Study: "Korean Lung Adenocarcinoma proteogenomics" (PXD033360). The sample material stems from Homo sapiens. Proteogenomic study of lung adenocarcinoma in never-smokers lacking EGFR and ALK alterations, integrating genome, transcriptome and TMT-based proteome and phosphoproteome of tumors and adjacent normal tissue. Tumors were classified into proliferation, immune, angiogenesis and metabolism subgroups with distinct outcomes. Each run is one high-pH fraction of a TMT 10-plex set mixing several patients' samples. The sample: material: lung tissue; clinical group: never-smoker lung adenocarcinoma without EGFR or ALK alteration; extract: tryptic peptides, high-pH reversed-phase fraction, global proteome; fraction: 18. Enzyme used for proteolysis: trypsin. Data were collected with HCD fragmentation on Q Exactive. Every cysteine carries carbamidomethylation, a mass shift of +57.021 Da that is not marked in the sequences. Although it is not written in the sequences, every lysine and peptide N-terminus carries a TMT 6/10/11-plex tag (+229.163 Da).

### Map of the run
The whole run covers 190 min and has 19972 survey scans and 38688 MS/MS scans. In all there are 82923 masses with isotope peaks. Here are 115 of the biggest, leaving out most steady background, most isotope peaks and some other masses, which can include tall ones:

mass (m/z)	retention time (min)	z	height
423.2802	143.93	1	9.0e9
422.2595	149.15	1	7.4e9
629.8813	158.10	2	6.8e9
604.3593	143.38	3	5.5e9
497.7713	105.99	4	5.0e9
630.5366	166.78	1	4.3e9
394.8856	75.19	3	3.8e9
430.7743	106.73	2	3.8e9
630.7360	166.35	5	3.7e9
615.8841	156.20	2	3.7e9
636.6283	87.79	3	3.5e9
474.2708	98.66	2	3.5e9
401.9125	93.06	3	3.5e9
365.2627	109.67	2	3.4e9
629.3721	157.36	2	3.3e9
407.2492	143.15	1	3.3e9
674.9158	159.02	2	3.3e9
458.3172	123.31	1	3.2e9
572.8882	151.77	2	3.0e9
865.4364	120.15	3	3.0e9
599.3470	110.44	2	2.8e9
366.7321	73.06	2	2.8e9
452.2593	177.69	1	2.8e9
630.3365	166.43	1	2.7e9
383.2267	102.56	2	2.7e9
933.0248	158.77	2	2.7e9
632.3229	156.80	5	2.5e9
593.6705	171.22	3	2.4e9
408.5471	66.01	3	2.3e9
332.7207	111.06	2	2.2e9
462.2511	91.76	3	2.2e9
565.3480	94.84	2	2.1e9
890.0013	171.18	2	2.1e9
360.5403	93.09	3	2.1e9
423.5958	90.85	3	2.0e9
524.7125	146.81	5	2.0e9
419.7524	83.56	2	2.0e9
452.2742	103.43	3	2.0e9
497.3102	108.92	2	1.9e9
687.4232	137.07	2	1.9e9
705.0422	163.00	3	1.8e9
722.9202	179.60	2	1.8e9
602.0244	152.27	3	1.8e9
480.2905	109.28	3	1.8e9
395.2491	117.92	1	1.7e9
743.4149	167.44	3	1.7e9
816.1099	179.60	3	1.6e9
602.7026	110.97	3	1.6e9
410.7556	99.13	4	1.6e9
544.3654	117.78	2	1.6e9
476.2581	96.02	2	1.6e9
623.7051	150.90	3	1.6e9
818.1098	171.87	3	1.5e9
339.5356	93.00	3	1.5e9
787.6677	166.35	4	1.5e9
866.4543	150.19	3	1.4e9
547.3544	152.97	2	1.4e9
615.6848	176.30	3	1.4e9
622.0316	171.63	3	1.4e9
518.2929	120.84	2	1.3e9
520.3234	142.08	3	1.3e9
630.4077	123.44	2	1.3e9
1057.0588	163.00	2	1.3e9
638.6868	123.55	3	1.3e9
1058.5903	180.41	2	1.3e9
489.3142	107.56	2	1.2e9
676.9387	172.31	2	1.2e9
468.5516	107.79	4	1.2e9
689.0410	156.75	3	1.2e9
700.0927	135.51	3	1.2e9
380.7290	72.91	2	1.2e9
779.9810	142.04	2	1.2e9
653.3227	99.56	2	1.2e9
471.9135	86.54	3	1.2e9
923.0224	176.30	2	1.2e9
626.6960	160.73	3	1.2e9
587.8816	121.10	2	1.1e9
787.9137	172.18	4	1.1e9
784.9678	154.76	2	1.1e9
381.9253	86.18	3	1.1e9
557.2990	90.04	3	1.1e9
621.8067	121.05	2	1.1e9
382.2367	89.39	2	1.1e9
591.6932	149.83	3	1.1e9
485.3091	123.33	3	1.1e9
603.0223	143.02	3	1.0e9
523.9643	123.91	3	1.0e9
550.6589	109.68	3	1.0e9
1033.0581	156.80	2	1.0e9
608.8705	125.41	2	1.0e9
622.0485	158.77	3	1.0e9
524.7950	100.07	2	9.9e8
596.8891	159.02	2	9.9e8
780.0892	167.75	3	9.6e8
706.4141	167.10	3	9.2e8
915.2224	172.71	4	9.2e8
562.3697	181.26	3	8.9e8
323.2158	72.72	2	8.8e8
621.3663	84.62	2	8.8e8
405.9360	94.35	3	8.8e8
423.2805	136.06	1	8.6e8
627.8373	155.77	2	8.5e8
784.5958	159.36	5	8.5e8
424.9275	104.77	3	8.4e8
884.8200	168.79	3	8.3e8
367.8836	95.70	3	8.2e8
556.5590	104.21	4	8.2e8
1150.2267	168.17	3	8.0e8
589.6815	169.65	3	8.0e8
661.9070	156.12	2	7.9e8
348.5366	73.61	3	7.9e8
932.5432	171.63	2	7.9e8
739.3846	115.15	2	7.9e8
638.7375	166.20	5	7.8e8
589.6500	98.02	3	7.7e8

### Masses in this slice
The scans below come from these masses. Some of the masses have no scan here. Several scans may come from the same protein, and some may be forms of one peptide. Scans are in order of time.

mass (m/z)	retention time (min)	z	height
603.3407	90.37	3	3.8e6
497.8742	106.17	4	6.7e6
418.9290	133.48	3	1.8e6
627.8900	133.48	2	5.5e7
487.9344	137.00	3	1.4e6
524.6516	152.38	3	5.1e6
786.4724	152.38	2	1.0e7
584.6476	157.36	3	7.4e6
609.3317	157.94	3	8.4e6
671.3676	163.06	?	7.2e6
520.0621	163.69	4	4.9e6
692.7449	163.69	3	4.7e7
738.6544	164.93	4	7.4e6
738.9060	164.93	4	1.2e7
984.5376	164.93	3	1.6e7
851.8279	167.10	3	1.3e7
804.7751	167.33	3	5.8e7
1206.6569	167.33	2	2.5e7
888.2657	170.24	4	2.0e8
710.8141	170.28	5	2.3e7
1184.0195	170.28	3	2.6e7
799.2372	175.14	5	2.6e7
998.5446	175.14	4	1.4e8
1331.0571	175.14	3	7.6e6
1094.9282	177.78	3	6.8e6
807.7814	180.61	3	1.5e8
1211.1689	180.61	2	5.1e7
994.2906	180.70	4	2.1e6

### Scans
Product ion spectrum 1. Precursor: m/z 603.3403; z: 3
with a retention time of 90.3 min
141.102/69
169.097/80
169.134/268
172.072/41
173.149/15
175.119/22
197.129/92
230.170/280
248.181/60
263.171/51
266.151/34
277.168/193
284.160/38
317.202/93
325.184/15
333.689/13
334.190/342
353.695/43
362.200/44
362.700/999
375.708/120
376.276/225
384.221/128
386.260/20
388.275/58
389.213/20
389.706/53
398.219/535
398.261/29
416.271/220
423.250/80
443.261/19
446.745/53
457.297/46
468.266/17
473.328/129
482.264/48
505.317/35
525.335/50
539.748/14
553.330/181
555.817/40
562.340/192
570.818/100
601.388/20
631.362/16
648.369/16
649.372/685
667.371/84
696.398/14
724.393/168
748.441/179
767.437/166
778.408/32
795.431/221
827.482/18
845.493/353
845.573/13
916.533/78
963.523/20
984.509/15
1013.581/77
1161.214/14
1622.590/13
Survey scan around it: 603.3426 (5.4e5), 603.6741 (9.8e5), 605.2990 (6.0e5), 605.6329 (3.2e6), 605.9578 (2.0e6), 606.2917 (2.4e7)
Peak identities:
b5^2	362.700
y4	649.372
b6^2	398.219
y6	845.493
b4^2	334.190
intact tag	230.170
PV-CO internal	169.134
y1	376.276
b6	795.431
b2	416.271
b3^2	277.168
y3	562.340
b3	553.330
y5	748.441
b5	724.393
a6	767.437
b1	317.202
PV internal	197.129
b4	667.371
AP internal	169.097
y6^2	423.250
y7	916.533
y8	1013.581
AP-CO internal	141.102
a2	388.275
b7^2	446.745
b6-NH3^2	389.706
a3	525.335
b8^2	482.264
b5-H2O^2	353.695
NG internal	172.072
PVS internal	284.160
y2	505.317
PAP internal	266.151
b6-NH3	778.408
b2-H2O	398.261
b8	963.523
b6-H2O^2	389.213
y6-H2O	827.482
y4-H2O	631.362
a5	696.398
Best candidate: SVHNGAPAPVSGEK
Conf.: high

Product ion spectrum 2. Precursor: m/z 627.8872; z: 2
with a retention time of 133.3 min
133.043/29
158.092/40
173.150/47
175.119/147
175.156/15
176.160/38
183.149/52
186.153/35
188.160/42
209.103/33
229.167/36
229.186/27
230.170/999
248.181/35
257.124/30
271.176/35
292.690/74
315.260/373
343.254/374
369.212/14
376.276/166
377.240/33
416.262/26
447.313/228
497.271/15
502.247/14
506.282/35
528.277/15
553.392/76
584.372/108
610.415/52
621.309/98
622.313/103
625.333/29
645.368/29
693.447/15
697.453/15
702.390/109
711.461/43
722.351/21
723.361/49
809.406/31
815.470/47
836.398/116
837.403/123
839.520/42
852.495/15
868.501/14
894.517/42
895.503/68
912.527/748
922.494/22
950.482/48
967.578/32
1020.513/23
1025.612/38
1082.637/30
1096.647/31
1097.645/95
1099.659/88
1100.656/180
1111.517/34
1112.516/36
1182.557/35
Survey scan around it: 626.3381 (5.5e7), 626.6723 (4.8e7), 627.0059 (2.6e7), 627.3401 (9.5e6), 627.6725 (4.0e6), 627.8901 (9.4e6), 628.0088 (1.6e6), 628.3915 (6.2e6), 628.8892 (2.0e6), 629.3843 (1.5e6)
Peak identities:
intact tag	230.170
y8	912.527
b1	343.254
a1	315.260
y1	175.119
y6	702.390
b3	553.392
y8-NH3	895.503
b4	610.415
y7	815.470
b5	711.461
y8-H2O	894.517
b6	839.520
y1-NH3	158.092
y2-NH3	271.176
b7	967.578
QQ internal	257.124
y5	645.368
PIGTQQ internal	625.333
y3	416.262
PIGTQ internal	497.271
b5-H2O	693.447
PIGT internal	369.212
Best candidate: LPIGTQQIR
Conf.: high

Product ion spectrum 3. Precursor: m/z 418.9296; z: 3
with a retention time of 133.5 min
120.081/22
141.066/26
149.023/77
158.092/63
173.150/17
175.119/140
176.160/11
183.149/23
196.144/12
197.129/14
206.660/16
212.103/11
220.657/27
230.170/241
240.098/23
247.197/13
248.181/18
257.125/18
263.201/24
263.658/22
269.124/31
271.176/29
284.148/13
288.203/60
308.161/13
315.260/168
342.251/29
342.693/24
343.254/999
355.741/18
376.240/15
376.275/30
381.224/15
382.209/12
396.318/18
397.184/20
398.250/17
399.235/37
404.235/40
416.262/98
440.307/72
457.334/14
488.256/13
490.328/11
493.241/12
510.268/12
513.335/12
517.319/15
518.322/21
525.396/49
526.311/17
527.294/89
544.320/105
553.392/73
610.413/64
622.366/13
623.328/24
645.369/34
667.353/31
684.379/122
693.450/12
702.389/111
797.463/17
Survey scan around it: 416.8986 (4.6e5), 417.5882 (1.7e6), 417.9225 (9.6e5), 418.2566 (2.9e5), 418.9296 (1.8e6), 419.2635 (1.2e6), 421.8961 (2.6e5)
The same neutral mass as scan 2, in a different charge state and at about the same time. Shared peaks include that scan's b1, b3, b4, y1, y3, y5 and y6.
Peak identities:
b1	343.254
intact tag	230.170
a1	315.260
y1	175.119
y6-H2O	684.379
y6	702.389
y4	544.320
y3	416.262
y4-NH3	527.294
b3	553.392
b2	440.307
b4	610.413
y1-NH3	158.092
y2	288.203
a3	525.396
y3-NH3	399.235
y5	645.369
y2-NH3	271.176
y6-H2O^2	342.693
QQ internal	257.125
y3-H2O	398.250
y7-H2O	797.463
y4-H2O	526.311
b5-H2O	693.450
Best candidate: LPIGTQQIR
Conf.: high

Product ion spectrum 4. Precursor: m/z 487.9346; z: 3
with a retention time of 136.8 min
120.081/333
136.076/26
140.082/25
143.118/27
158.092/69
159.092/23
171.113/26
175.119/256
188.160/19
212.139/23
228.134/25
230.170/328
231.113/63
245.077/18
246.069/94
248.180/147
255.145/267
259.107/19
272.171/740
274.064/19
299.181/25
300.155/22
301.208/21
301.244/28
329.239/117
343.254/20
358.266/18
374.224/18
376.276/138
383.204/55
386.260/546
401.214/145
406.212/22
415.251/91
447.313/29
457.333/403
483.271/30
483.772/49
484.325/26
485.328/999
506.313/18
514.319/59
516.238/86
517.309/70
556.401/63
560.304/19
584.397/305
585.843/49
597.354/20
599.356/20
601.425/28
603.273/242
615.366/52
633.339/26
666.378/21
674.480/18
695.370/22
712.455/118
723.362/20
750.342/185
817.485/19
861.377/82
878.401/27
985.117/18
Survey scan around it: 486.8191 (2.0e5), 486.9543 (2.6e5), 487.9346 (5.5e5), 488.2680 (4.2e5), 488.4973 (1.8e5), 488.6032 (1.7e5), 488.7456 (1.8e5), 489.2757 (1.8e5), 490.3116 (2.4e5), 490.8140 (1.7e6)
Peak identities:
b3	485.328
y2	272.171
b2	386.260
a3	457.333
imm(F)	120.081
intact tag	230.170
b4	584.397
y2-NH3	255.145
y1	175.119
y5	603.273
y6	750.342
y3	401.214
b5	712.455
b1	329.239
y4	516.238
y7-NH3	861.377
y1-NH3	158.092
a4	556.401
y3-H2O	383.204
a1	301.244
y7	878.401
VQ internal	228.134
a2	358.266
DE internal	245.077
Best candidate: VGVVQFSDEPR
Conf.: high

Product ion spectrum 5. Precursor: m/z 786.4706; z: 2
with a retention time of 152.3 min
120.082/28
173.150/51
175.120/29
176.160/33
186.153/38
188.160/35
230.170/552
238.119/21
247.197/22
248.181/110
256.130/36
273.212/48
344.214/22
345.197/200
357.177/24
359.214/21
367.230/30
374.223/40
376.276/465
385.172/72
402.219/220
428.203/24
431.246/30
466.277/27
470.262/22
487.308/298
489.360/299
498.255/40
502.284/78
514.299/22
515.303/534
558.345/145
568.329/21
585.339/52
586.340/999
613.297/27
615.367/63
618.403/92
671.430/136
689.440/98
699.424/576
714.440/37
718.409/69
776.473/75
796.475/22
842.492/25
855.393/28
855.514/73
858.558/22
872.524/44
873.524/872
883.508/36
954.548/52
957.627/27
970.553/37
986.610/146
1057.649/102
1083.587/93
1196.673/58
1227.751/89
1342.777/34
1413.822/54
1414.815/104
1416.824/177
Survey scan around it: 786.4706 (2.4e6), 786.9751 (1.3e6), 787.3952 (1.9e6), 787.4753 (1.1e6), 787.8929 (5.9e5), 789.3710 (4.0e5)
Peak identities:
b4	586.340
y6	873.524
b5	699.424
intact tag	230.170
b3	515.303
y1	376.276
y2	489.360
a3	487.308
b2	402.219
b1	345.197
y7	986.610
a4	558.345
y4-H2O	671.430
y8	1057.649
y4	689.440
b9	1083.587
y3	618.403
y10	1227.751
y5	776.473
y6-H2O	855.514
PSAE internal	385.172
b10	1196.673
b8	954.548
a2	374.223
PSAEL internal	498.255
b7	883.508
PSA internal	256.130
b6	796.475
b4-H2O	568.329
PSA-H2O internal	238.119
Best candidate: DGLALPSAELK
Conf.: high

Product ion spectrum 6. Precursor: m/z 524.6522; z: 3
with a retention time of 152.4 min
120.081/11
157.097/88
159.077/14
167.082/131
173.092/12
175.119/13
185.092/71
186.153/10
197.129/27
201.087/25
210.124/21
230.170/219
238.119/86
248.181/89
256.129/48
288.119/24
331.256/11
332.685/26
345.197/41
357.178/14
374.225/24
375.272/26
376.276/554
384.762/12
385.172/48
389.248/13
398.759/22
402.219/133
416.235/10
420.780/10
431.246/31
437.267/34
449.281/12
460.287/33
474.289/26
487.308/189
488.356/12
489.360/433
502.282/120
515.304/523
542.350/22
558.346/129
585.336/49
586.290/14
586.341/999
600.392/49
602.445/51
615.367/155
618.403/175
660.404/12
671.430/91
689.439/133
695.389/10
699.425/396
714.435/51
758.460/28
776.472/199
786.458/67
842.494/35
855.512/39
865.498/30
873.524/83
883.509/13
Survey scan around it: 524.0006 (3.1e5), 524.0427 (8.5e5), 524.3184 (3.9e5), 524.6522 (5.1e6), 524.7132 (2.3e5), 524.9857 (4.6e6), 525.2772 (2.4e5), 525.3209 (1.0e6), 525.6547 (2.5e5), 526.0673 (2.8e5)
Same neutral mass as scan 5, at another charge and at about the same time. Shared peaks include that scan's b5, b7, y1, y2, y3, y4, y5 and y6.
Peak identities:
b4	586.341
y1	376.276
b3	515.304
y2	489.360
b5	699.425
intact tag	230.170
y5	776.472
a3	487.308
y3	618.403
y4	689.439
b2	402.219
PS-H2O internal	167.082
a4	558.346
y4-H2O	671.430
PS-CO internal	157.097
PSA-H2O internal	238.119
y6	873.524
PS internal	185.092
y3-H2O	600.392
PSA internal	256.129
PSAE internal	385.172
b1	345.197
y6-H2O	855.512
y6^2	437.267
b7-H2O	865.498
y5-H2O	758.460
AE internal	201.087
a2	374.225
SAE internal	288.119
SA internal	159.077
b7	883.509
AE-CO internal	173.092
Best candidate: DGLALPSAELK
Conf.: high

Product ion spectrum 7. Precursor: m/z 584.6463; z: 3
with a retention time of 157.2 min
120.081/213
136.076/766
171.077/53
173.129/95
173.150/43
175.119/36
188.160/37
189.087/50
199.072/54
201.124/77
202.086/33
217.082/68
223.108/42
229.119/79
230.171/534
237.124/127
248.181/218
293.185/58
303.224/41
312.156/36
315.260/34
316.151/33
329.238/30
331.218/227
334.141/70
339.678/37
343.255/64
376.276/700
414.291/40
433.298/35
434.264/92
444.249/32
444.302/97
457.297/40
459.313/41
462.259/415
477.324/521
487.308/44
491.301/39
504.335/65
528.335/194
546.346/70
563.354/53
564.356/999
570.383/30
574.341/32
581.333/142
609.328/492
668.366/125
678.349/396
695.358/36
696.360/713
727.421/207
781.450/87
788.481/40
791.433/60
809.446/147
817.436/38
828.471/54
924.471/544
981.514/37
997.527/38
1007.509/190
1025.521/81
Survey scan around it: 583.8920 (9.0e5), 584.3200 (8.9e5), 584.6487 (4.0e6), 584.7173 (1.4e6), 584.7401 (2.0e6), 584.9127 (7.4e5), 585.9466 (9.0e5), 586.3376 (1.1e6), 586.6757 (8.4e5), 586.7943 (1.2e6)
Peak identities:
y3	564.356
imm(Y)	136.076
b4	696.360
y1	376.276
b6	924.471
intact tag	230.171
y2	477.324
b3	609.328
b2	462.259
b4-H2O	678.349
b1	331.218
imm(F)	120.081
y4	727.421
b7-H2O	1007.509
b5	809.446
a3	581.333
a4	668.366
SL-CO internal	173.129
a2	434.264
a5	781.450
b7	1025.521
LD internal	229.119
SL internal	201.124
y3-H2O	546.346
DT internal	217.082
b5-H2O	791.433
DT-H2O internal	199.072
y5	828.471
ST-H2O internal	171.077
ST internal	189.087
a1	303.224
y2-H2O	459.313
a7	997.527
SLD internal	316.151
b2-H2O	444.249
Best candidate: TMFSLDTYSTK
Conf.: high

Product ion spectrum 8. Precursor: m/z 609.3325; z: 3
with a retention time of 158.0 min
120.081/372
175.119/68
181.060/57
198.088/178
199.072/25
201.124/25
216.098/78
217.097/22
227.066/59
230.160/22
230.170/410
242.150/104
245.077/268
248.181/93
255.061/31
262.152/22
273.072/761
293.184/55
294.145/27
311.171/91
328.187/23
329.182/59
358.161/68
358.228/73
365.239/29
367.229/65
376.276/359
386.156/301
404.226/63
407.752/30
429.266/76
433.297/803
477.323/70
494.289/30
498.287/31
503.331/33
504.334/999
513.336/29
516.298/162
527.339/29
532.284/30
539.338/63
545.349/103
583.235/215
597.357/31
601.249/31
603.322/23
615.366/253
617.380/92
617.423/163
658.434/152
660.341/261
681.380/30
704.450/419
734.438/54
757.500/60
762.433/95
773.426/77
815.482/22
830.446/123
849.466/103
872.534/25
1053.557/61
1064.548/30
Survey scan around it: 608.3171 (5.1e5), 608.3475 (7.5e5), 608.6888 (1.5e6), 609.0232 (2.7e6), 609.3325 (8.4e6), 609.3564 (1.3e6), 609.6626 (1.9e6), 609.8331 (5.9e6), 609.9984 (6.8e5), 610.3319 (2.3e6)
Peak identities:
intact tag	230.170
imm(F)	120.081
y7	660.341
b4	615.366
b3	516.298
y9	830.446
LGA internal	242.150
b6	849.466
b5	762.433
y8	773.426
b2	429.266
b1	358.228
y1	175.119
y4	404.226
b8	1053.557
a5	734.438
b4-H2O	597.357
b3-H2O	498.287
y5	532.284
y11	1064.548
y6	603.322
y2	262.152
Best candidate: QASVFSFGLGAQAASR
Conf.: high

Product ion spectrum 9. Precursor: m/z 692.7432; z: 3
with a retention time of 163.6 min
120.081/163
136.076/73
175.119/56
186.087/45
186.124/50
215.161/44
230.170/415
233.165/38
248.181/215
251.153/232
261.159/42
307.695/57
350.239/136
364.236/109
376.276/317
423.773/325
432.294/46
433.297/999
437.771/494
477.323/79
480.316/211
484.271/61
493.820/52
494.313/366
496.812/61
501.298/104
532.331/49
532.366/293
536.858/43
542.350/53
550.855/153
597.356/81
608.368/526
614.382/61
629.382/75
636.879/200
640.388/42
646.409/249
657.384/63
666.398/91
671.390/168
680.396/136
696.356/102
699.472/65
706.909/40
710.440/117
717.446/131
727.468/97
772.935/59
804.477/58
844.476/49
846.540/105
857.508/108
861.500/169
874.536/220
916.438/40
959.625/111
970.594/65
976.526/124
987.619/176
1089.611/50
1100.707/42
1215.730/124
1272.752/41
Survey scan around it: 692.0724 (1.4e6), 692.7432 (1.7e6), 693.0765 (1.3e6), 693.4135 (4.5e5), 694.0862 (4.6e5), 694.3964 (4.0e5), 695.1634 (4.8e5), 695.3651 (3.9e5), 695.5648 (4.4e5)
Peak identities:
y2	433.297
b8^2	608.368
b5^2	437.771
intact tag	230.170
b6^2	494.313
y1	376.276
y3	532.366
y4	646.409
b2^2	251.153
b5	874.536
b9^2	636.879
b6	987.619
y7	861.500
b10-H2O^2	671.390
imm(F)	120.081
b7^2	550.855
b10^2	680.396
y5	717.446
b8	1215.730
y8	976.526
b4-NH3	710.440
a6	959.625
b4^2	364.236
b5-NH3	857.508
a5	846.540
b2	501.298
b4	727.468
b3-NH3	597.356
y4-NH3	629.382
b6-NH3	970.594
a4	699.472
b3	614.382
b2-NH3	484.271
b12^2	772.935
y6	804.477
b3^2	307.695
y9	1089.611
y7-NH3	844.476
AN internal	186.087
b7	1100.707
IF internal	261.159
b9	1272.752
b11-H2O^2	706.909
IF-CO internal	233.165
Best candidate: RDIIFLLDGSANVGK
Conf.: high

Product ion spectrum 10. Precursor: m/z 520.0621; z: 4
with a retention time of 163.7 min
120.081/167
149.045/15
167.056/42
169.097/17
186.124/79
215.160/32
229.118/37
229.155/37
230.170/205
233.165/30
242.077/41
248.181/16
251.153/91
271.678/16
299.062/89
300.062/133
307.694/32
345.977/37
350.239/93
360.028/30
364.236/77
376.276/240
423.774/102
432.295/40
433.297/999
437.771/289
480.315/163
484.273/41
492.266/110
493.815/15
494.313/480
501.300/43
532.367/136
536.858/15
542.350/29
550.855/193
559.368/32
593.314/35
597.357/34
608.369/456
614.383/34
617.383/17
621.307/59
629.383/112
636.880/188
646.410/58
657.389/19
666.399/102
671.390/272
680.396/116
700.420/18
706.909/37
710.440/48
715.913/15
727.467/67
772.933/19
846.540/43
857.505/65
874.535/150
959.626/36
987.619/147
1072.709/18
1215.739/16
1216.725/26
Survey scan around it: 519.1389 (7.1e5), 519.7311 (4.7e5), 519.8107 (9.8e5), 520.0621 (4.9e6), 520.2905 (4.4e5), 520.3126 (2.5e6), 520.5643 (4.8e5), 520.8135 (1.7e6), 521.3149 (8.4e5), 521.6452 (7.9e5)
Peak identities:
y2	433.297
b6^2	494.313
b8^2	608.369
b5^2	437.771
b10-H2O^2	671.390
y1	376.276
intact tag	230.170
b7^2	550.855
b9^2	636.880
imm(F)	120.081
b5	874.535
b6	987.619
y3	532.367
b10^2	680.396
y4-NH3	629.383
b2^2	251.153
b4^2	364.236
b4	727.467
b5-NH3	857.505
y4	646.410
b4-NH3	710.440
b2	501.300
a5	846.540
b2-NH3	484.273
b11-H2O^2	706.909
DI internal	229.118
a6	959.626
b3-NH3	597.357
b3	614.383
b3^2	307.694
b12^2	772.933
y5-NH3	700.420
b8	1215.739
b11^2	715.913
Best candidate: RDIIFLLDGSANVGK at M+1
Conf.: high

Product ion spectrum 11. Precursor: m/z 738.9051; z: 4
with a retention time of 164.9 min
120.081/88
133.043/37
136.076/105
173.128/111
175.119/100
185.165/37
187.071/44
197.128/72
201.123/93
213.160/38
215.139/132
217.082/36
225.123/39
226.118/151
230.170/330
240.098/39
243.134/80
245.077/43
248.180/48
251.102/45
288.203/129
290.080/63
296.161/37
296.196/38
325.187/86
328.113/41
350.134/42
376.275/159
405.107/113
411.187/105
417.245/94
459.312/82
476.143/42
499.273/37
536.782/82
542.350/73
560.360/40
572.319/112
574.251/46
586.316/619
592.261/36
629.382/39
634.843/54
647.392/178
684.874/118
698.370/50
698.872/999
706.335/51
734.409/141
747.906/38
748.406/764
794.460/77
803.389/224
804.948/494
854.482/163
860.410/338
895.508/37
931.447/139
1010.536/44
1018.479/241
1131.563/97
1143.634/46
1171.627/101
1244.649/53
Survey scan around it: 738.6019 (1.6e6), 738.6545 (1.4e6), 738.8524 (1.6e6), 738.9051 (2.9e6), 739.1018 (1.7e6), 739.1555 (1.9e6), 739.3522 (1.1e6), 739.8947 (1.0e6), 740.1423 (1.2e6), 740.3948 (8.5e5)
Peak identities:
b12^2	698.872
b13^2	748.406
b10^2	586.316
b14^2	804.948
y8	860.410
intact tag	230.170
y10	1018.479
y7	803.389
b15^2	854.482
PQ internal	226.118
y9	931.447
EI-CO internal	215.139
y2	288.203
IS-CO internal	173.128
b10	1171.627
y1	175.119
y11	1131.563
y3	417.245
IS internal	201.123
VPQ internal	325.187
b9^2	536.782
EI internal	243.134
VP internal	197.128
b11^2	634.843
y12	1244.649
y6	706.335
a10	1143.634
EG internal	187.071
DE internal	245.077
EI-H2O internal	225.123
VL internal	213.160
VL-CO internal	185.165
DE-CO internal	217.082
Best candidate: AGGSRVEEGVPQVLVLISAGPSSDEIR at M+1
Conf.: high

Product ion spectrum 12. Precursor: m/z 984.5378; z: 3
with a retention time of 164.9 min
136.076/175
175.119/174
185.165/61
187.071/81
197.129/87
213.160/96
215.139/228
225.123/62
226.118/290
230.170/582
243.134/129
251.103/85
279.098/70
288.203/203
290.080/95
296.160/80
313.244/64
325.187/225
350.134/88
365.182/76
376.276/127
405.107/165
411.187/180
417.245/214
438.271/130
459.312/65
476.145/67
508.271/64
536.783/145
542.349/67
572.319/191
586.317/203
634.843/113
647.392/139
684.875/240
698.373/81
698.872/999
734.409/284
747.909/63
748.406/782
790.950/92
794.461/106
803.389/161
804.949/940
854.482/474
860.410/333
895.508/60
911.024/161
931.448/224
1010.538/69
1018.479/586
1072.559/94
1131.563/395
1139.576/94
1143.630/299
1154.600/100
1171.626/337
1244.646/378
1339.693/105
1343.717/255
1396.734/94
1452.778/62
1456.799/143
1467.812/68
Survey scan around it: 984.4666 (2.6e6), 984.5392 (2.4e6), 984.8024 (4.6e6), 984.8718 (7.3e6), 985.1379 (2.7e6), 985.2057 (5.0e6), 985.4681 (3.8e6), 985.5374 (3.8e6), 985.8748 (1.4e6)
Peak identities:
b12^2	698.872
b14^2	804.949
b13^2	748.406
y10	1018.479
intact tag	230.170
b15^2	854.482
y11	1131.563
y12	1244.646
b10	1171.626
y8	860.410
a10	1143.630
PQ internal	226.118
y13	1343.717
EI-CO internal	215.139
VPQ internal	325.187
y9	931.448
y3	417.245
b10^2	586.317
y2	288.203
y1	175.119
y7	803.389
b16^2	911.024
b9^2	536.783
y14	1456.799
PQVL internal	438.271
EI internal	243.134
b11^2	634.843
b10-NH3	1154.600
VL internal	213.160
b9	1072.559
b12	1396.734
VP internal	197.129
EG internal	187.071
b8^2	508.271
EI-H2O internal	225.123
VL-CO internal	185.165
Best candidate: AGGSRVEEGVPQVLVLISAGPSSDEIR
Conf.: high

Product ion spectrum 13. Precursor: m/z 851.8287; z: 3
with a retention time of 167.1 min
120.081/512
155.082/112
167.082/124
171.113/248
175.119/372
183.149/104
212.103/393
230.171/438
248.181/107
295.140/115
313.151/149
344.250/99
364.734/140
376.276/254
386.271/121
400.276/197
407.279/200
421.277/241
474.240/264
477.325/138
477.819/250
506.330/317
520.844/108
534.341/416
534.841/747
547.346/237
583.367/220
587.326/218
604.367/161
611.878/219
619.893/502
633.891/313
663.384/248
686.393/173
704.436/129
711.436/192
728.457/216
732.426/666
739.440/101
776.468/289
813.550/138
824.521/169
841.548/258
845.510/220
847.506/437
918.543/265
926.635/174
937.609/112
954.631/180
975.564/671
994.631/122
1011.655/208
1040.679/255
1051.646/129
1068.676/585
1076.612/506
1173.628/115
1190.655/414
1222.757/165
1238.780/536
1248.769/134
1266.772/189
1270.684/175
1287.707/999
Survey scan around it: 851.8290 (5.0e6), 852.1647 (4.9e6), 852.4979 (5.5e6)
Peak identities:
y12	1287.707
b8^2	534.841
y9	975.564
b8	1068.676
a10	1238.780
imm(F)	120.081
y10	1076.612
intact tag	230.171
y7	847.506
y4	534.341
y11	1190.655
PN internal	212.103
y1	175.119
b7^2	506.330
b10^2	633.891
y6	776.468
y8	918.543
b5	841.548
a8	1040.679
b6^2	477.819
y5	663.384
LG internal	171.113
b5^2	421.277
b9^2	583.367
b4	728.457
b7	1011.655
b4-NH3	711.436
b10	1266.772
b6	954.631
y12-NH3	1270.684
a6	926.635
b5-NH3	824.521
TPN internal	313.151
b4^2	364.734
a5	813.550
b10-H2O	1248.769
b8-NH3	1051.646
b7-NH3	994.631
b1	386.271
TPN-H2O internal	295.140
y11-NH3	1173.628
b6-NH3	937.609
GP internal	155.082
b12^2	739.440
Best candidate: RQLTLLGGPTPNTGAALEFVLR
Conf.: high

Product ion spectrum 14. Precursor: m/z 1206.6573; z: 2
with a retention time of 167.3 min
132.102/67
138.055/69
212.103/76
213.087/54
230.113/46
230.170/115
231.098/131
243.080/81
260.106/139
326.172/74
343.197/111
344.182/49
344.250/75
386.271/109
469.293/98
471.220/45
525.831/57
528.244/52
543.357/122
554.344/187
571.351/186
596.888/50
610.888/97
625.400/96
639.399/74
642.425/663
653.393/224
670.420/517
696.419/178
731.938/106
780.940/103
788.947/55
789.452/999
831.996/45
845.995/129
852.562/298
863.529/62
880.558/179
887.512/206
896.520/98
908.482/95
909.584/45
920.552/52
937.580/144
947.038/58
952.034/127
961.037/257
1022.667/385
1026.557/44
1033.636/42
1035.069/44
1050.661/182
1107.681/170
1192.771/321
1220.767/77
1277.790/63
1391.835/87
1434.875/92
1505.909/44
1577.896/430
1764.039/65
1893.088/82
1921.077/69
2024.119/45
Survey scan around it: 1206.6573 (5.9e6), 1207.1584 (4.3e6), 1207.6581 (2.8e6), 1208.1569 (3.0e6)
Peak identities:
b15^2	789.452
a5	642.425
b5	670.420
b15	1577.896
a9	1022.667
a11	1192.771
a7	852.562
b18^2	961.037
b5-NH3	653.393
b17-H2O^2	887.512
b4	571.351
b9	1050.661
b7	880.558
b13^2	696.419
b10	1107.681
b8	937.580
MQ internal	260.106
TE internal	231.098
b16^2	845.995
b18-H2O^2	952.034
a4	543.357
intact tag	230.170
y3-H2O	343.197
b1	386.271
b14^2	731.938
b15-NH3^2	780.940
b17^2	896.520
b11^2	610.888
b13	1391.835
b11	1220.767
QT-H2O internal	212.103
b12^2	639.399
b18	1921.077
y1	132.102
b12	1277.790
b7-NH3	863.529
TE-H2O internal	213.087
b8-NH3	920.552
y3-NH3	344.182
QT internal	230.113
a8	909.584
b19^2	1026.557
b9-NH3	1033.636
Best candidate: RGGAVPIGIGIGNADITEMQTI
Conf.: high

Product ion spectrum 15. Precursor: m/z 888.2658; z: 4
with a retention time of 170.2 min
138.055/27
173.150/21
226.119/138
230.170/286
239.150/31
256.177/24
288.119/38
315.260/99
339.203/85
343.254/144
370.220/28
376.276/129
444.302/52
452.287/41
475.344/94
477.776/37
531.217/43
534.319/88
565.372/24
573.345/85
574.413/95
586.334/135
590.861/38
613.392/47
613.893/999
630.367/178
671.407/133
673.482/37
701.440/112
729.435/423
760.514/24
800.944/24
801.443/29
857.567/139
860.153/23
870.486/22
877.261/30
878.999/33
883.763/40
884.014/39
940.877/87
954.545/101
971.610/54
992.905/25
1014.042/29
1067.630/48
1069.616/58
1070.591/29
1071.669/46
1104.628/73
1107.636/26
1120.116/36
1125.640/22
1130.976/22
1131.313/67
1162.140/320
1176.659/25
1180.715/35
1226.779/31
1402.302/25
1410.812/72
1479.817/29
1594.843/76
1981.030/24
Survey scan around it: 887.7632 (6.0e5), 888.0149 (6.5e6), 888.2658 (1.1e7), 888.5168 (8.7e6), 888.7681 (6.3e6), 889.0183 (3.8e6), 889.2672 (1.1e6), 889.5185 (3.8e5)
Peak identities:
y9^2	613.893
b5	729.435
b20^2	1162.140
intact tag	230.170
b4	630.367
b1	343.254
y6	857.567
PQ internal	226.119
y14^3	586.334
y10^2	671.407
y1	376.276
a5	701.440
b7	954.545
a1	315.260
y3	574.413
y2	475.344
y24^3	940.877
b3	573.345
PQL internal	339.203
b19^2	1104.628
y24^2	1410.812
y7	971.610
b2	444.302
b8	1067.630
PQLL internal	452.287
precursor-NH3^4	883.763
precursor-NH3^4 isotope	884.014
TEG internal	288.119
y4	673.482
y19-NH3^2	1120.116
b9	1180.715
y14^2	878.999
y9	1226.779
y18-NH3^2	1070.591
y17-NH3^2	1014.042
y13^2 isotope	801.443
b26-NH3^2	1479.817
VRN internal	370.220
y24-NH3^2	1402.302
y20-NH3^2	1176.659
y26^3	992.905
y13^2	800.944
VR internal	256.177
y5	760.514
PQLLI internal	565.372
b22^3	860.153
y14-NH3^2	870.486
Best candidate: ITEGVPQLLIVLTADRSGDDVRNPSVVVK at M+1
Conf.: high

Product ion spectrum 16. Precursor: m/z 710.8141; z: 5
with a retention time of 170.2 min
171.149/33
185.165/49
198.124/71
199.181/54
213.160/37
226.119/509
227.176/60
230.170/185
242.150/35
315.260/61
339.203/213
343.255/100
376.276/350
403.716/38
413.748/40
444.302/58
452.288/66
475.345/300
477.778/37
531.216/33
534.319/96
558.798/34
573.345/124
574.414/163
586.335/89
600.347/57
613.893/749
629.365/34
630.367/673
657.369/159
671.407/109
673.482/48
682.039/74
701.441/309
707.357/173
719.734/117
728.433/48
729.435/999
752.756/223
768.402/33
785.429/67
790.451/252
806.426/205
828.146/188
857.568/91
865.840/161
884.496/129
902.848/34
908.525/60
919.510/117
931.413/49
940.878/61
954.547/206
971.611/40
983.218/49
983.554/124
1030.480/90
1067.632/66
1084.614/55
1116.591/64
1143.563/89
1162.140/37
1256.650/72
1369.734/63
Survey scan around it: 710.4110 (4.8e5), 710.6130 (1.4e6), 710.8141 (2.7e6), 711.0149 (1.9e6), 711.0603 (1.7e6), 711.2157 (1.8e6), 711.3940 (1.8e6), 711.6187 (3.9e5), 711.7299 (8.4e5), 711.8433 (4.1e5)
Peak identities:
b5	729.435
y9^2	613.893
b4	630.367
PQ internal	226.119
y1	376.276
a5	701.441
y2	475.345
y20^3	790.451
y19^3	752.756
PQL internal	339.203
b7	954.547
y21^3	828.146
intact tag	230.170
y3	574.414
y22^3	865.840
b3	573.345
y18^3	719.734
y10^2	671.407
b1	343.255
y6	857.568
y14^3	586.335
y17^3	682.039
PQ-CO internal	198.124
b8	1067.632
PQLL internal	452.288
a1	315.260
y24^3	940.878
LL internal	227.176
y23^3	908.525
b2	444.302
LL-CO internal	199.181
IV-CO internal	185.165
y4	673.482
y7	971.611
b20^2	1162.140
IV internal	213.160
QL internal	242.150
Best candidate: ITEGVPQLLIVLTADRSGDDVRNPSVVVK at M+1
Conf.: high

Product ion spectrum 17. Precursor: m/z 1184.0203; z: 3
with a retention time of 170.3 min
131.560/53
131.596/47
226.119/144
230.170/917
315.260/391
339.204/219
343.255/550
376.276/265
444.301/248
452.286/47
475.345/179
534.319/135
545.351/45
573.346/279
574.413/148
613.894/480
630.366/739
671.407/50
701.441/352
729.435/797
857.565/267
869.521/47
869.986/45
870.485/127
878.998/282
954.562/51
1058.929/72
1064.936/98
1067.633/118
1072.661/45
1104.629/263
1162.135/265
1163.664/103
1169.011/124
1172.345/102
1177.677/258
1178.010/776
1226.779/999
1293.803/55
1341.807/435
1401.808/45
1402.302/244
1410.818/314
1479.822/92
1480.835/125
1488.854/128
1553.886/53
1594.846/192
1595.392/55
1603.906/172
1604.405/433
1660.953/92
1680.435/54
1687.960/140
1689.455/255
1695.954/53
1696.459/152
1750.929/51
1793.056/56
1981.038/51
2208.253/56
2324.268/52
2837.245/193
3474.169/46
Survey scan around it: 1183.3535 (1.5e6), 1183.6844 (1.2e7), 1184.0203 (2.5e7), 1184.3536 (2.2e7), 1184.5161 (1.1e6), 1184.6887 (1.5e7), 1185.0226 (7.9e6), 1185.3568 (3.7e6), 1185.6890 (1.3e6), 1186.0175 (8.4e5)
Peak identities:
y9	1226.779
intact tag	230.170
b5	729.435
precursor-NH3^3	1178.010
b4	630.366
b1	343.255
y9^2	613.894
y10	1341.807
y28^2 isotope	1604.405
a1	315.260
a5	701.441
y24^2	1410.818
y14^2	878.998
b3	573.346
y6	857.565
y1	376.276
b20^2	1162.135
b19^2	1104.629
precursor-H2O^3	1177.677
b2	444.301
y24-NH3^2	1402.302
PQL internal	339.204
y2	475.345
y28^2	1603.906
y3	574.413
PQ internal	226.119
y26^2	1488.854
y14-NH3^2	870.485
b8	1067.633
b26-NH3^2	1479.822
b15	1793.056
b19	2208.253
b10	1293.803
y28-NH3^2	1595.392
y10^2	671.407
PQLL internal	452.286
y14-H2O^2	869.986
y24-H2O^2	1401.808
a3	545.351
Best candidate: ITEGVPQLLIVLTADRSGDDVRNPSVVVK at M+1
Conf.: high

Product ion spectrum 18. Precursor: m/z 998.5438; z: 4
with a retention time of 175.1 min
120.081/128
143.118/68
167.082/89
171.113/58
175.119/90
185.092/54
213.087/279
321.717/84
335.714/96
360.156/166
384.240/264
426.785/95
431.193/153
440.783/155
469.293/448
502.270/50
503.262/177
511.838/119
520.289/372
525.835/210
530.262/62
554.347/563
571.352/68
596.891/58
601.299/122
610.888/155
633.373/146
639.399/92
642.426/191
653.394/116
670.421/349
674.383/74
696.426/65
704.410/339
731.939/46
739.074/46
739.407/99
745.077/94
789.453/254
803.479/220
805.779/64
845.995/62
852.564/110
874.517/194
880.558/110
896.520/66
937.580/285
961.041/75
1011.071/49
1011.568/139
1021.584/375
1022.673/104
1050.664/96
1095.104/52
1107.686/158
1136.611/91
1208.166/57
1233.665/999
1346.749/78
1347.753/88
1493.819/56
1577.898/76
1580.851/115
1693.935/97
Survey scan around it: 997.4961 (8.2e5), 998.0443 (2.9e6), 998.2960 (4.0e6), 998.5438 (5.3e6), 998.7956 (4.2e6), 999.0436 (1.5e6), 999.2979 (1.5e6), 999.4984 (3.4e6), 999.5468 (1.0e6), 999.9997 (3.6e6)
Peak identities:
y11	1233.665
b10^2	554.347
b8^2	469.293
y9	1021.584
y4	520.289
b5	670.421
y6	704.410
b8	937.580
PD internal	213.087
b6^2	384.240
b15^2	789.453
y7	803.479
b9^2	525.835
y8	874.517
a5	642.426
y4-NH3	503.262
PDF internal	360.156
b10	1107.686
b7^2	440.783
b11^2	610.888
PDFA internal	431.193
y5	633.373
imm(F)	120.081
PDFAVA internal	601.299
b5-NH3	653.394
y14	1580.851
b7	880.558
a7	852.564
a9	1022.673
y15	1693.935
b9	1050.664
b5^2	335.714
b12^2	639.399
y10	1136.611
y1	175.119
y12 isotope	1347.753
y12	1346.749
b15	1577.898
b18^2	961.041
AV-CO internal	143.118
b4	571.352
b17^2	896.520
b13^2	696.426
PDFAV internal	530.262
b16^2	845.995
AV internal	171.113
y13	1493.819
PD-CO internal	185.092
b14^2	731.939
Best candidate: RGGAVPIGIGIGNADITEM(ox)QTISFIPDFAVAIPTFR at M+1
Conf.: high

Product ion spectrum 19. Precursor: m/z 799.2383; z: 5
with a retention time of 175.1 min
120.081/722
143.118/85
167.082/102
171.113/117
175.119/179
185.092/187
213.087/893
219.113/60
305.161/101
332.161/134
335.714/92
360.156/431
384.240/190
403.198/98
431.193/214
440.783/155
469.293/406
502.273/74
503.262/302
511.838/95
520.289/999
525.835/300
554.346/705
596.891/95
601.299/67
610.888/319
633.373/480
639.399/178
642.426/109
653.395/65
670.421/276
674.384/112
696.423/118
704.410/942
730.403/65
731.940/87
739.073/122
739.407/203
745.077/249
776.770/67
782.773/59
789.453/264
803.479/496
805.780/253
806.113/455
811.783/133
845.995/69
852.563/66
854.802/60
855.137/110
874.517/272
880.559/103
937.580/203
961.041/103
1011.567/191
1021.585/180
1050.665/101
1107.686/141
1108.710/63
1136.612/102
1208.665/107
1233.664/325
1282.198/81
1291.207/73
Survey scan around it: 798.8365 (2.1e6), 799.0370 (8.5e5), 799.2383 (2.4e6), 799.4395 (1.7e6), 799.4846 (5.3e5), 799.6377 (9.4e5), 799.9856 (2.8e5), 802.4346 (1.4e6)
Peak identities:
y4	520.289
y6	704.410
PD internal	213.087
imm(F)	120.081
b10^2	554.346
y7	803.479
y5	633.373
PDF internal	360.156
b8^2	469.293
y11	1233.664
b11^2	610.888
y4-NH3	503.262
b9^2	525.835
b5	670.421
y8	874.517
b15^2	789.453
PDFA internal	431.193
b8	937.580
b6^2	384.240
PD-CO internal	185.092
y9	1021.585
y1	175.119
b12^2	639.399
b7^2	440.783
b10	1107.686
b13^2	696.423
AV internal	171.113
a5	642.426
b7	880.559
b18^2	961.041
y10	1136.612
y2-NH3	305.161
b9	1050.665
b5^2	335.714
b14^2	731.940
AV-CO internal	143.118
b16^2	845.995
PDFAVA internal	601.299
a7	852.563
b5-NH3	653.395
FA internal	219.113
Best candidate: RGGAVPIGIGIGNADITEM(ox)QTISFIPDFAVAIPTFR at M+2
Conf.: fairly high

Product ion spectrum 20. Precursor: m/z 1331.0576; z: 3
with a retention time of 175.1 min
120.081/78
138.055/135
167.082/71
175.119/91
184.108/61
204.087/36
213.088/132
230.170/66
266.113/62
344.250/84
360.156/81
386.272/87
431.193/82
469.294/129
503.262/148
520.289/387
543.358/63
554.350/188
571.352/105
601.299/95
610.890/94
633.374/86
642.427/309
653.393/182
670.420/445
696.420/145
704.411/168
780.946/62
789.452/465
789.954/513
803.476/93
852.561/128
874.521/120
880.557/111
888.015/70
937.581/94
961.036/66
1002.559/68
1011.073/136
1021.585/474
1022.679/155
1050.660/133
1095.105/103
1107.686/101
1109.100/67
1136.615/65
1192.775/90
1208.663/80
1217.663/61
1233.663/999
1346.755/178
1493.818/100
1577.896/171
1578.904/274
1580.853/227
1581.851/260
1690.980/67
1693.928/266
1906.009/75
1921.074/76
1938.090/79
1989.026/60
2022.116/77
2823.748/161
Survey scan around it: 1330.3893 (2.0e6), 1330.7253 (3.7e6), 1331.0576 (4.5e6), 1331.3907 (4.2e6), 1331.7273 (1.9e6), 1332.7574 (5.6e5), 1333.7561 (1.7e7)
Peak identities:
y11	1233.663
b15^2 isotope	789.954
y9	1021.585
b15^2	789.452
b5	670.420
y4	520.289
a5	642.427
b15 isotope	1578.904
y15	1693.928
y14 isotope	1581.851
y14	1580.853
b10^2	554.350
b5-NH3	653.393
y12	1346.755
b15	1577.896
y6	704.411
y4-NH3	503.262
b13^2	696.420
b9	1050.660
PD internal	213.088
b8^2	469.294
a7	852.561
y8	874.521
b7	880.557
b4	571.352
b10	1107.686
y13	1493.818
PDFAVA internal	601.299
b11^2	610.890
b8	937.581
y7	803.476
y1	175.119
b1	386.272
y5	633.374
PDFA internal	431.193
PDF internal	360.156
imm(F)	120.081
b18	1921.074
y17-NH3	1906.009
b17-NH3^2	888.015
b16	1690.980
intact tag	230.170
b18^2	961.036
y10	1136.615
a4	543.358
b15-NH3^2	780.946
Best candidate: RGGAVPIGIGIGNADITEM(ox)QTISFIPDFAVAIPTFR at M+1
Conf.: high

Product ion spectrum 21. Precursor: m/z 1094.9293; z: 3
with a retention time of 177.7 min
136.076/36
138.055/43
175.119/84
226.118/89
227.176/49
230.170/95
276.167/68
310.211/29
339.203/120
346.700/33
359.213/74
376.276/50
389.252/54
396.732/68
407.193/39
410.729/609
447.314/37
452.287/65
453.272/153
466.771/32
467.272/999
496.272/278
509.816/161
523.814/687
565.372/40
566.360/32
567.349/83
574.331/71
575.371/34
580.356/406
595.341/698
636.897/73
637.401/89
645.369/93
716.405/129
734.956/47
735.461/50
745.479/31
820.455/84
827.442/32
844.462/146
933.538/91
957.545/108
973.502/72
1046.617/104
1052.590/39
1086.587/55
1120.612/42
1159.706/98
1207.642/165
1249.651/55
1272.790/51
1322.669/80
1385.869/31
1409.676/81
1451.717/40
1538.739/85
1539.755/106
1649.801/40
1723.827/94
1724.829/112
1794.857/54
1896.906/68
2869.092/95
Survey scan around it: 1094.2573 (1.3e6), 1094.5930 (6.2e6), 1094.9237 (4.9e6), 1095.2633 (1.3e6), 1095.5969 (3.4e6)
Peak identities:
b6^2	467.272
b3	595.341
b7^2	523.814
b5^2	410.729
b8^2	580.356
b2	496.272
y11	1207.642
y8	844.462
y7	716.405
PQL internal	339.203
y16 isotope	1724.829
y9	957.545
y14 isotope	1539.755
b7	1046.617
b8	1159.706
intact tag	230.170
y16	1723.827
y6	645.369
b6	933.538
PQ internal	226.118
b9^2 isotope	637.401
y14	1538.739
b5	820.455
y1	175.119
a3	567.349
y12	1322.669
b1	359.213
b9^2	636.897
y5	574.331
y2	276.167
PQLL internal	452.287
y3	389.252
y17	1794.857
b9	1272.790
b11-H2O^2 isotope	735.461
LL internal	227.176
b11-H2O^2	734.956
y10	1120.612
y13	1451.717
PQLLL internal	565.372
imm(Y)	136.076
b4^2	346.700
y8-NH3	827.442
b10	1385.869
Best candidate: EHVPQLLLLLTAGQSEDSYLQAANALTR at M+2
Conf.: high

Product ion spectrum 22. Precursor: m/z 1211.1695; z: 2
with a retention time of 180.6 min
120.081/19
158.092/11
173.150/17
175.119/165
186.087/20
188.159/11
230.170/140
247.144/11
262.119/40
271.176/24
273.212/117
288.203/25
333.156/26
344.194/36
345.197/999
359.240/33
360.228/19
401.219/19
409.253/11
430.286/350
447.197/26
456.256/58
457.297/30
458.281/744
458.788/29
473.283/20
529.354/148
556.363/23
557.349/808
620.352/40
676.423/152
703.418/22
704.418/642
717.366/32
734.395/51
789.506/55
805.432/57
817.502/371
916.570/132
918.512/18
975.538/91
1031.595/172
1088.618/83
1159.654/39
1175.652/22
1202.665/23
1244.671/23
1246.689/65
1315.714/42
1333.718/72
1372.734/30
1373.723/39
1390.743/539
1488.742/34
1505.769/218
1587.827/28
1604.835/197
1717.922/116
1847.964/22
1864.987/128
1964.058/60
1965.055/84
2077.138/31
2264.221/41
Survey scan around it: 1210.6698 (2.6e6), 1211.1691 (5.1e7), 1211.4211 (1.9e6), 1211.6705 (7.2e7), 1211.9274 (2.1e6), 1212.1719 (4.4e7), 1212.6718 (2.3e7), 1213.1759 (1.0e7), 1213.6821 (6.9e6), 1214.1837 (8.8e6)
Peak identities:
b1	345.197
b3	557.349
b2	458.281
b4	704.418
y14	1390.743
b5	817.502
a2	430.286
y15	1505.769
y16	1604.835
b7	1031.595
y1	175.119
a4	676.423
a3	529.354
intact tag	230.170
b6	916.570
y18	1864.987
y17	1717.922
y9	975.538
y19 isotope	1965.055
b8	1088.618
b11	1333.718
y12	1246.689
y19	1964.058
y4-NH3	456.256
y7	805.432
a5	789.506
y6	734.395
b11-H2O	1315.714
y5	620.352
NF internal	262.119
y14-NH3	1373.723
y11	1159.654
y15-NH3	1488.742
y3	359.240
y6-NH3	717.366
y20	2077.138
y14-H2O	1372.734
ANF internal	333.156
ANFN internal	447.197
y2	288.203
y2-NH3	271.176
precursor-NH3^2	1202.665
b10-H2O	1244.671
b9	1175.652
y18-NH3	1847.964
AN internal	186.087
y4	473.283
IVF internal	360.228
imm(F)	120.081
y8	918.512
y1-NH3	158.092
VF internal	247.144
Best candidate: DIVFLVDGSSALGLANFNAIR
Conf.: high

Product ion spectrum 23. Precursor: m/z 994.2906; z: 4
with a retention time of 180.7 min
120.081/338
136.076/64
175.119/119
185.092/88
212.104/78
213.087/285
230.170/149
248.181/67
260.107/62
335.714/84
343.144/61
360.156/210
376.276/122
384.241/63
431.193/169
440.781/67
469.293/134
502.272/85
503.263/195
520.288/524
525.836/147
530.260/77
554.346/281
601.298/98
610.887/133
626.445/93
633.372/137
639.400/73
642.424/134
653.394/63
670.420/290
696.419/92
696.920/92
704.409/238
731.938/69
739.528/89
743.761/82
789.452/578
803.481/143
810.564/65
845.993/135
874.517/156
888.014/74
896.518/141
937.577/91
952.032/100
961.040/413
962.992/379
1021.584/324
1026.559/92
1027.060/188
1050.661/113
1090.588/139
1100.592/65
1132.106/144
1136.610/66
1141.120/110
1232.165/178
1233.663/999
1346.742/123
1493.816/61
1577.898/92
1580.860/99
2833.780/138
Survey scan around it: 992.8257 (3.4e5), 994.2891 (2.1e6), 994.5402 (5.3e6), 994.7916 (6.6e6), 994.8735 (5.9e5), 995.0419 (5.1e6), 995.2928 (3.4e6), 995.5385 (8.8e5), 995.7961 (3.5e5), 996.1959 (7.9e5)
Relative to scan 14, the neutral mass is about 1561.83 Da heavier. Recurring here: that scan's b13^2, b14^2, b15, b15^2, b16^2, b17^2, b18^2 and b19^2.
Peak identities:
y11	1233.663
b15^2	789.452
y4	520.288
b18^2	961.040
imm(F)	120.081
y9	1021.584
b5	670.420
PD internal	213.087
b10^2	554.346
y6	704.409
PDF internal	360.156
y4-NH3	503.263
b19^2 isotope	1027.060
b23-H2O^2	1232.165
PDFA internal	431.193
y8	874.517
intact tag	230.170
b9^2	525.836
b21-H2O^2	1132.106
y7	803.481
b17^2	896.518
b20^2	1090.588
y5	633.372
b16^2	845.993
a5	642.424
b8^2	469.293
b11^2	610.887
y12	1346.742
y1	175.119
b9	1050.661
b21^2	1141.120
b18-H2O^2	952.032
y14	1580.860
PDFAVA internal	601.298
b13^2 isotope	696.920
b15	1577.898
b13^2	696.419
b19^2	1026.559
b8	937.577
PD-CO internal	185.092
y4-H2O	502.272
b5^2	335.714
PDFAV internal	530.260
b12^2	639.400
b14^2	731.938
b7^2	440.781
y10	1136.610
b5-NH3	653.394
b6^2	384.241
MQ internal	260.107
y13	1493.816
Best candidate: RGGAVPIGIGIGNADITEMQTISFIPDFAVAIPTFR
Conf.: high

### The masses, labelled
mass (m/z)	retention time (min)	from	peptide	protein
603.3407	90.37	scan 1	SVHNGAPAPVSGEK	COL6A3
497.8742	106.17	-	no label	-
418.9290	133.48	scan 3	LPIGTQQIR	COL6A3
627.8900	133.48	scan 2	LPIGTQQIR	COL6A3
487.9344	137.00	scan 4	VGVVQFSDEPR	COL6A3
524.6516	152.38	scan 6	DGLALPSAELK	COL6A3
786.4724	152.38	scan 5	DGLALPSAELK	COL6A3
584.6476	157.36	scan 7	TMFSLDTYSTK	COL6A3
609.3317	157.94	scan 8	QASVFSFGLGAQAASR	COL6A3
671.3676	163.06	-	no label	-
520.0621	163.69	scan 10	RDIIFLLDGSANVGK at M+1	COL6A3
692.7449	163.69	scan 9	RDIIFLLDGSANVGK	COL6A3
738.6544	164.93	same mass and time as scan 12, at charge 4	AGGSRVEEGVPQVLVLISAGPSSDEIR	COL6A3
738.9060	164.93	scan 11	AGGSRVEEGVPQVLVLISAGPSSDEIR at M+1	COL6A3
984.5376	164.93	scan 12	AGGSRVEEGVPQVLVLISAGPSSDEIR	COL6A3
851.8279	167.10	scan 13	RQLTLLGGPTPNTGAALEFVLR	COL6A3
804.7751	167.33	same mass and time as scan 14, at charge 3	RGGAVPIGIGIGNADITEMQTI	COL6A3
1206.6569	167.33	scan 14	RGGAVPIGIGIGNADITEMQTI	COL6A3
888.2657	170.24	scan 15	ITEGVPQLLIVLTADRSGDDVRNPSVVVK at M+1	COL6A3
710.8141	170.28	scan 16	ITEGVPQLLIVLTADRSGDDVRNPSVVVK at M+1	COL6A3
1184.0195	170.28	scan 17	ITEGVPQLLIVLTADRSGDDVRNPSVVVK at M+1	COL6A3
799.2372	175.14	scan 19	RGGAVPIGIGIGNADITEM(ox)QTISFIPDFAVAIPTFR at M+2	COL6A3
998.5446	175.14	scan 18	RGGAVPIGIGIGNADITEM(ox)QTISFIPDFAVAIPTFR at M+1	COL6A3
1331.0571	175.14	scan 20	RGGAVPIGIGIGNADITEM(ox)QTISFIPDFAVAIPTFR at M+1	COL6A3
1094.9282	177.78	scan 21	EHVPQLLLLLTAGQSEDSYLQAANALTR at M+2	COL6A3
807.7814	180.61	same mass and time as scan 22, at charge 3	DIVFLVDGSSALGLANFNAIR	COL6A3
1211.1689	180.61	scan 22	DIVFLVDGSSALGLANFNAIR	COL6A3
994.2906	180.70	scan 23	RGGAVPIGIGIGNADITEMQTISFIPDFAVAIPTFR	COL6A3

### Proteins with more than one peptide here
- Scans 1, 2, 3, 4, 5, 6, 7, 8, 9, 10, 11, 12, 13, 14, 15, 16, 17, 18, 19, 20, 21, 22 and 23: 14 peptides of Collagen alpha-3(VI) chain (COL6A3, P12111). These scans cover residues 156-166, 272-302, 337-363, 371-386, 445-465, 638-652, 741-768, 1015-1028, 1096-1117 and 1128-1192 of its 3177 residues.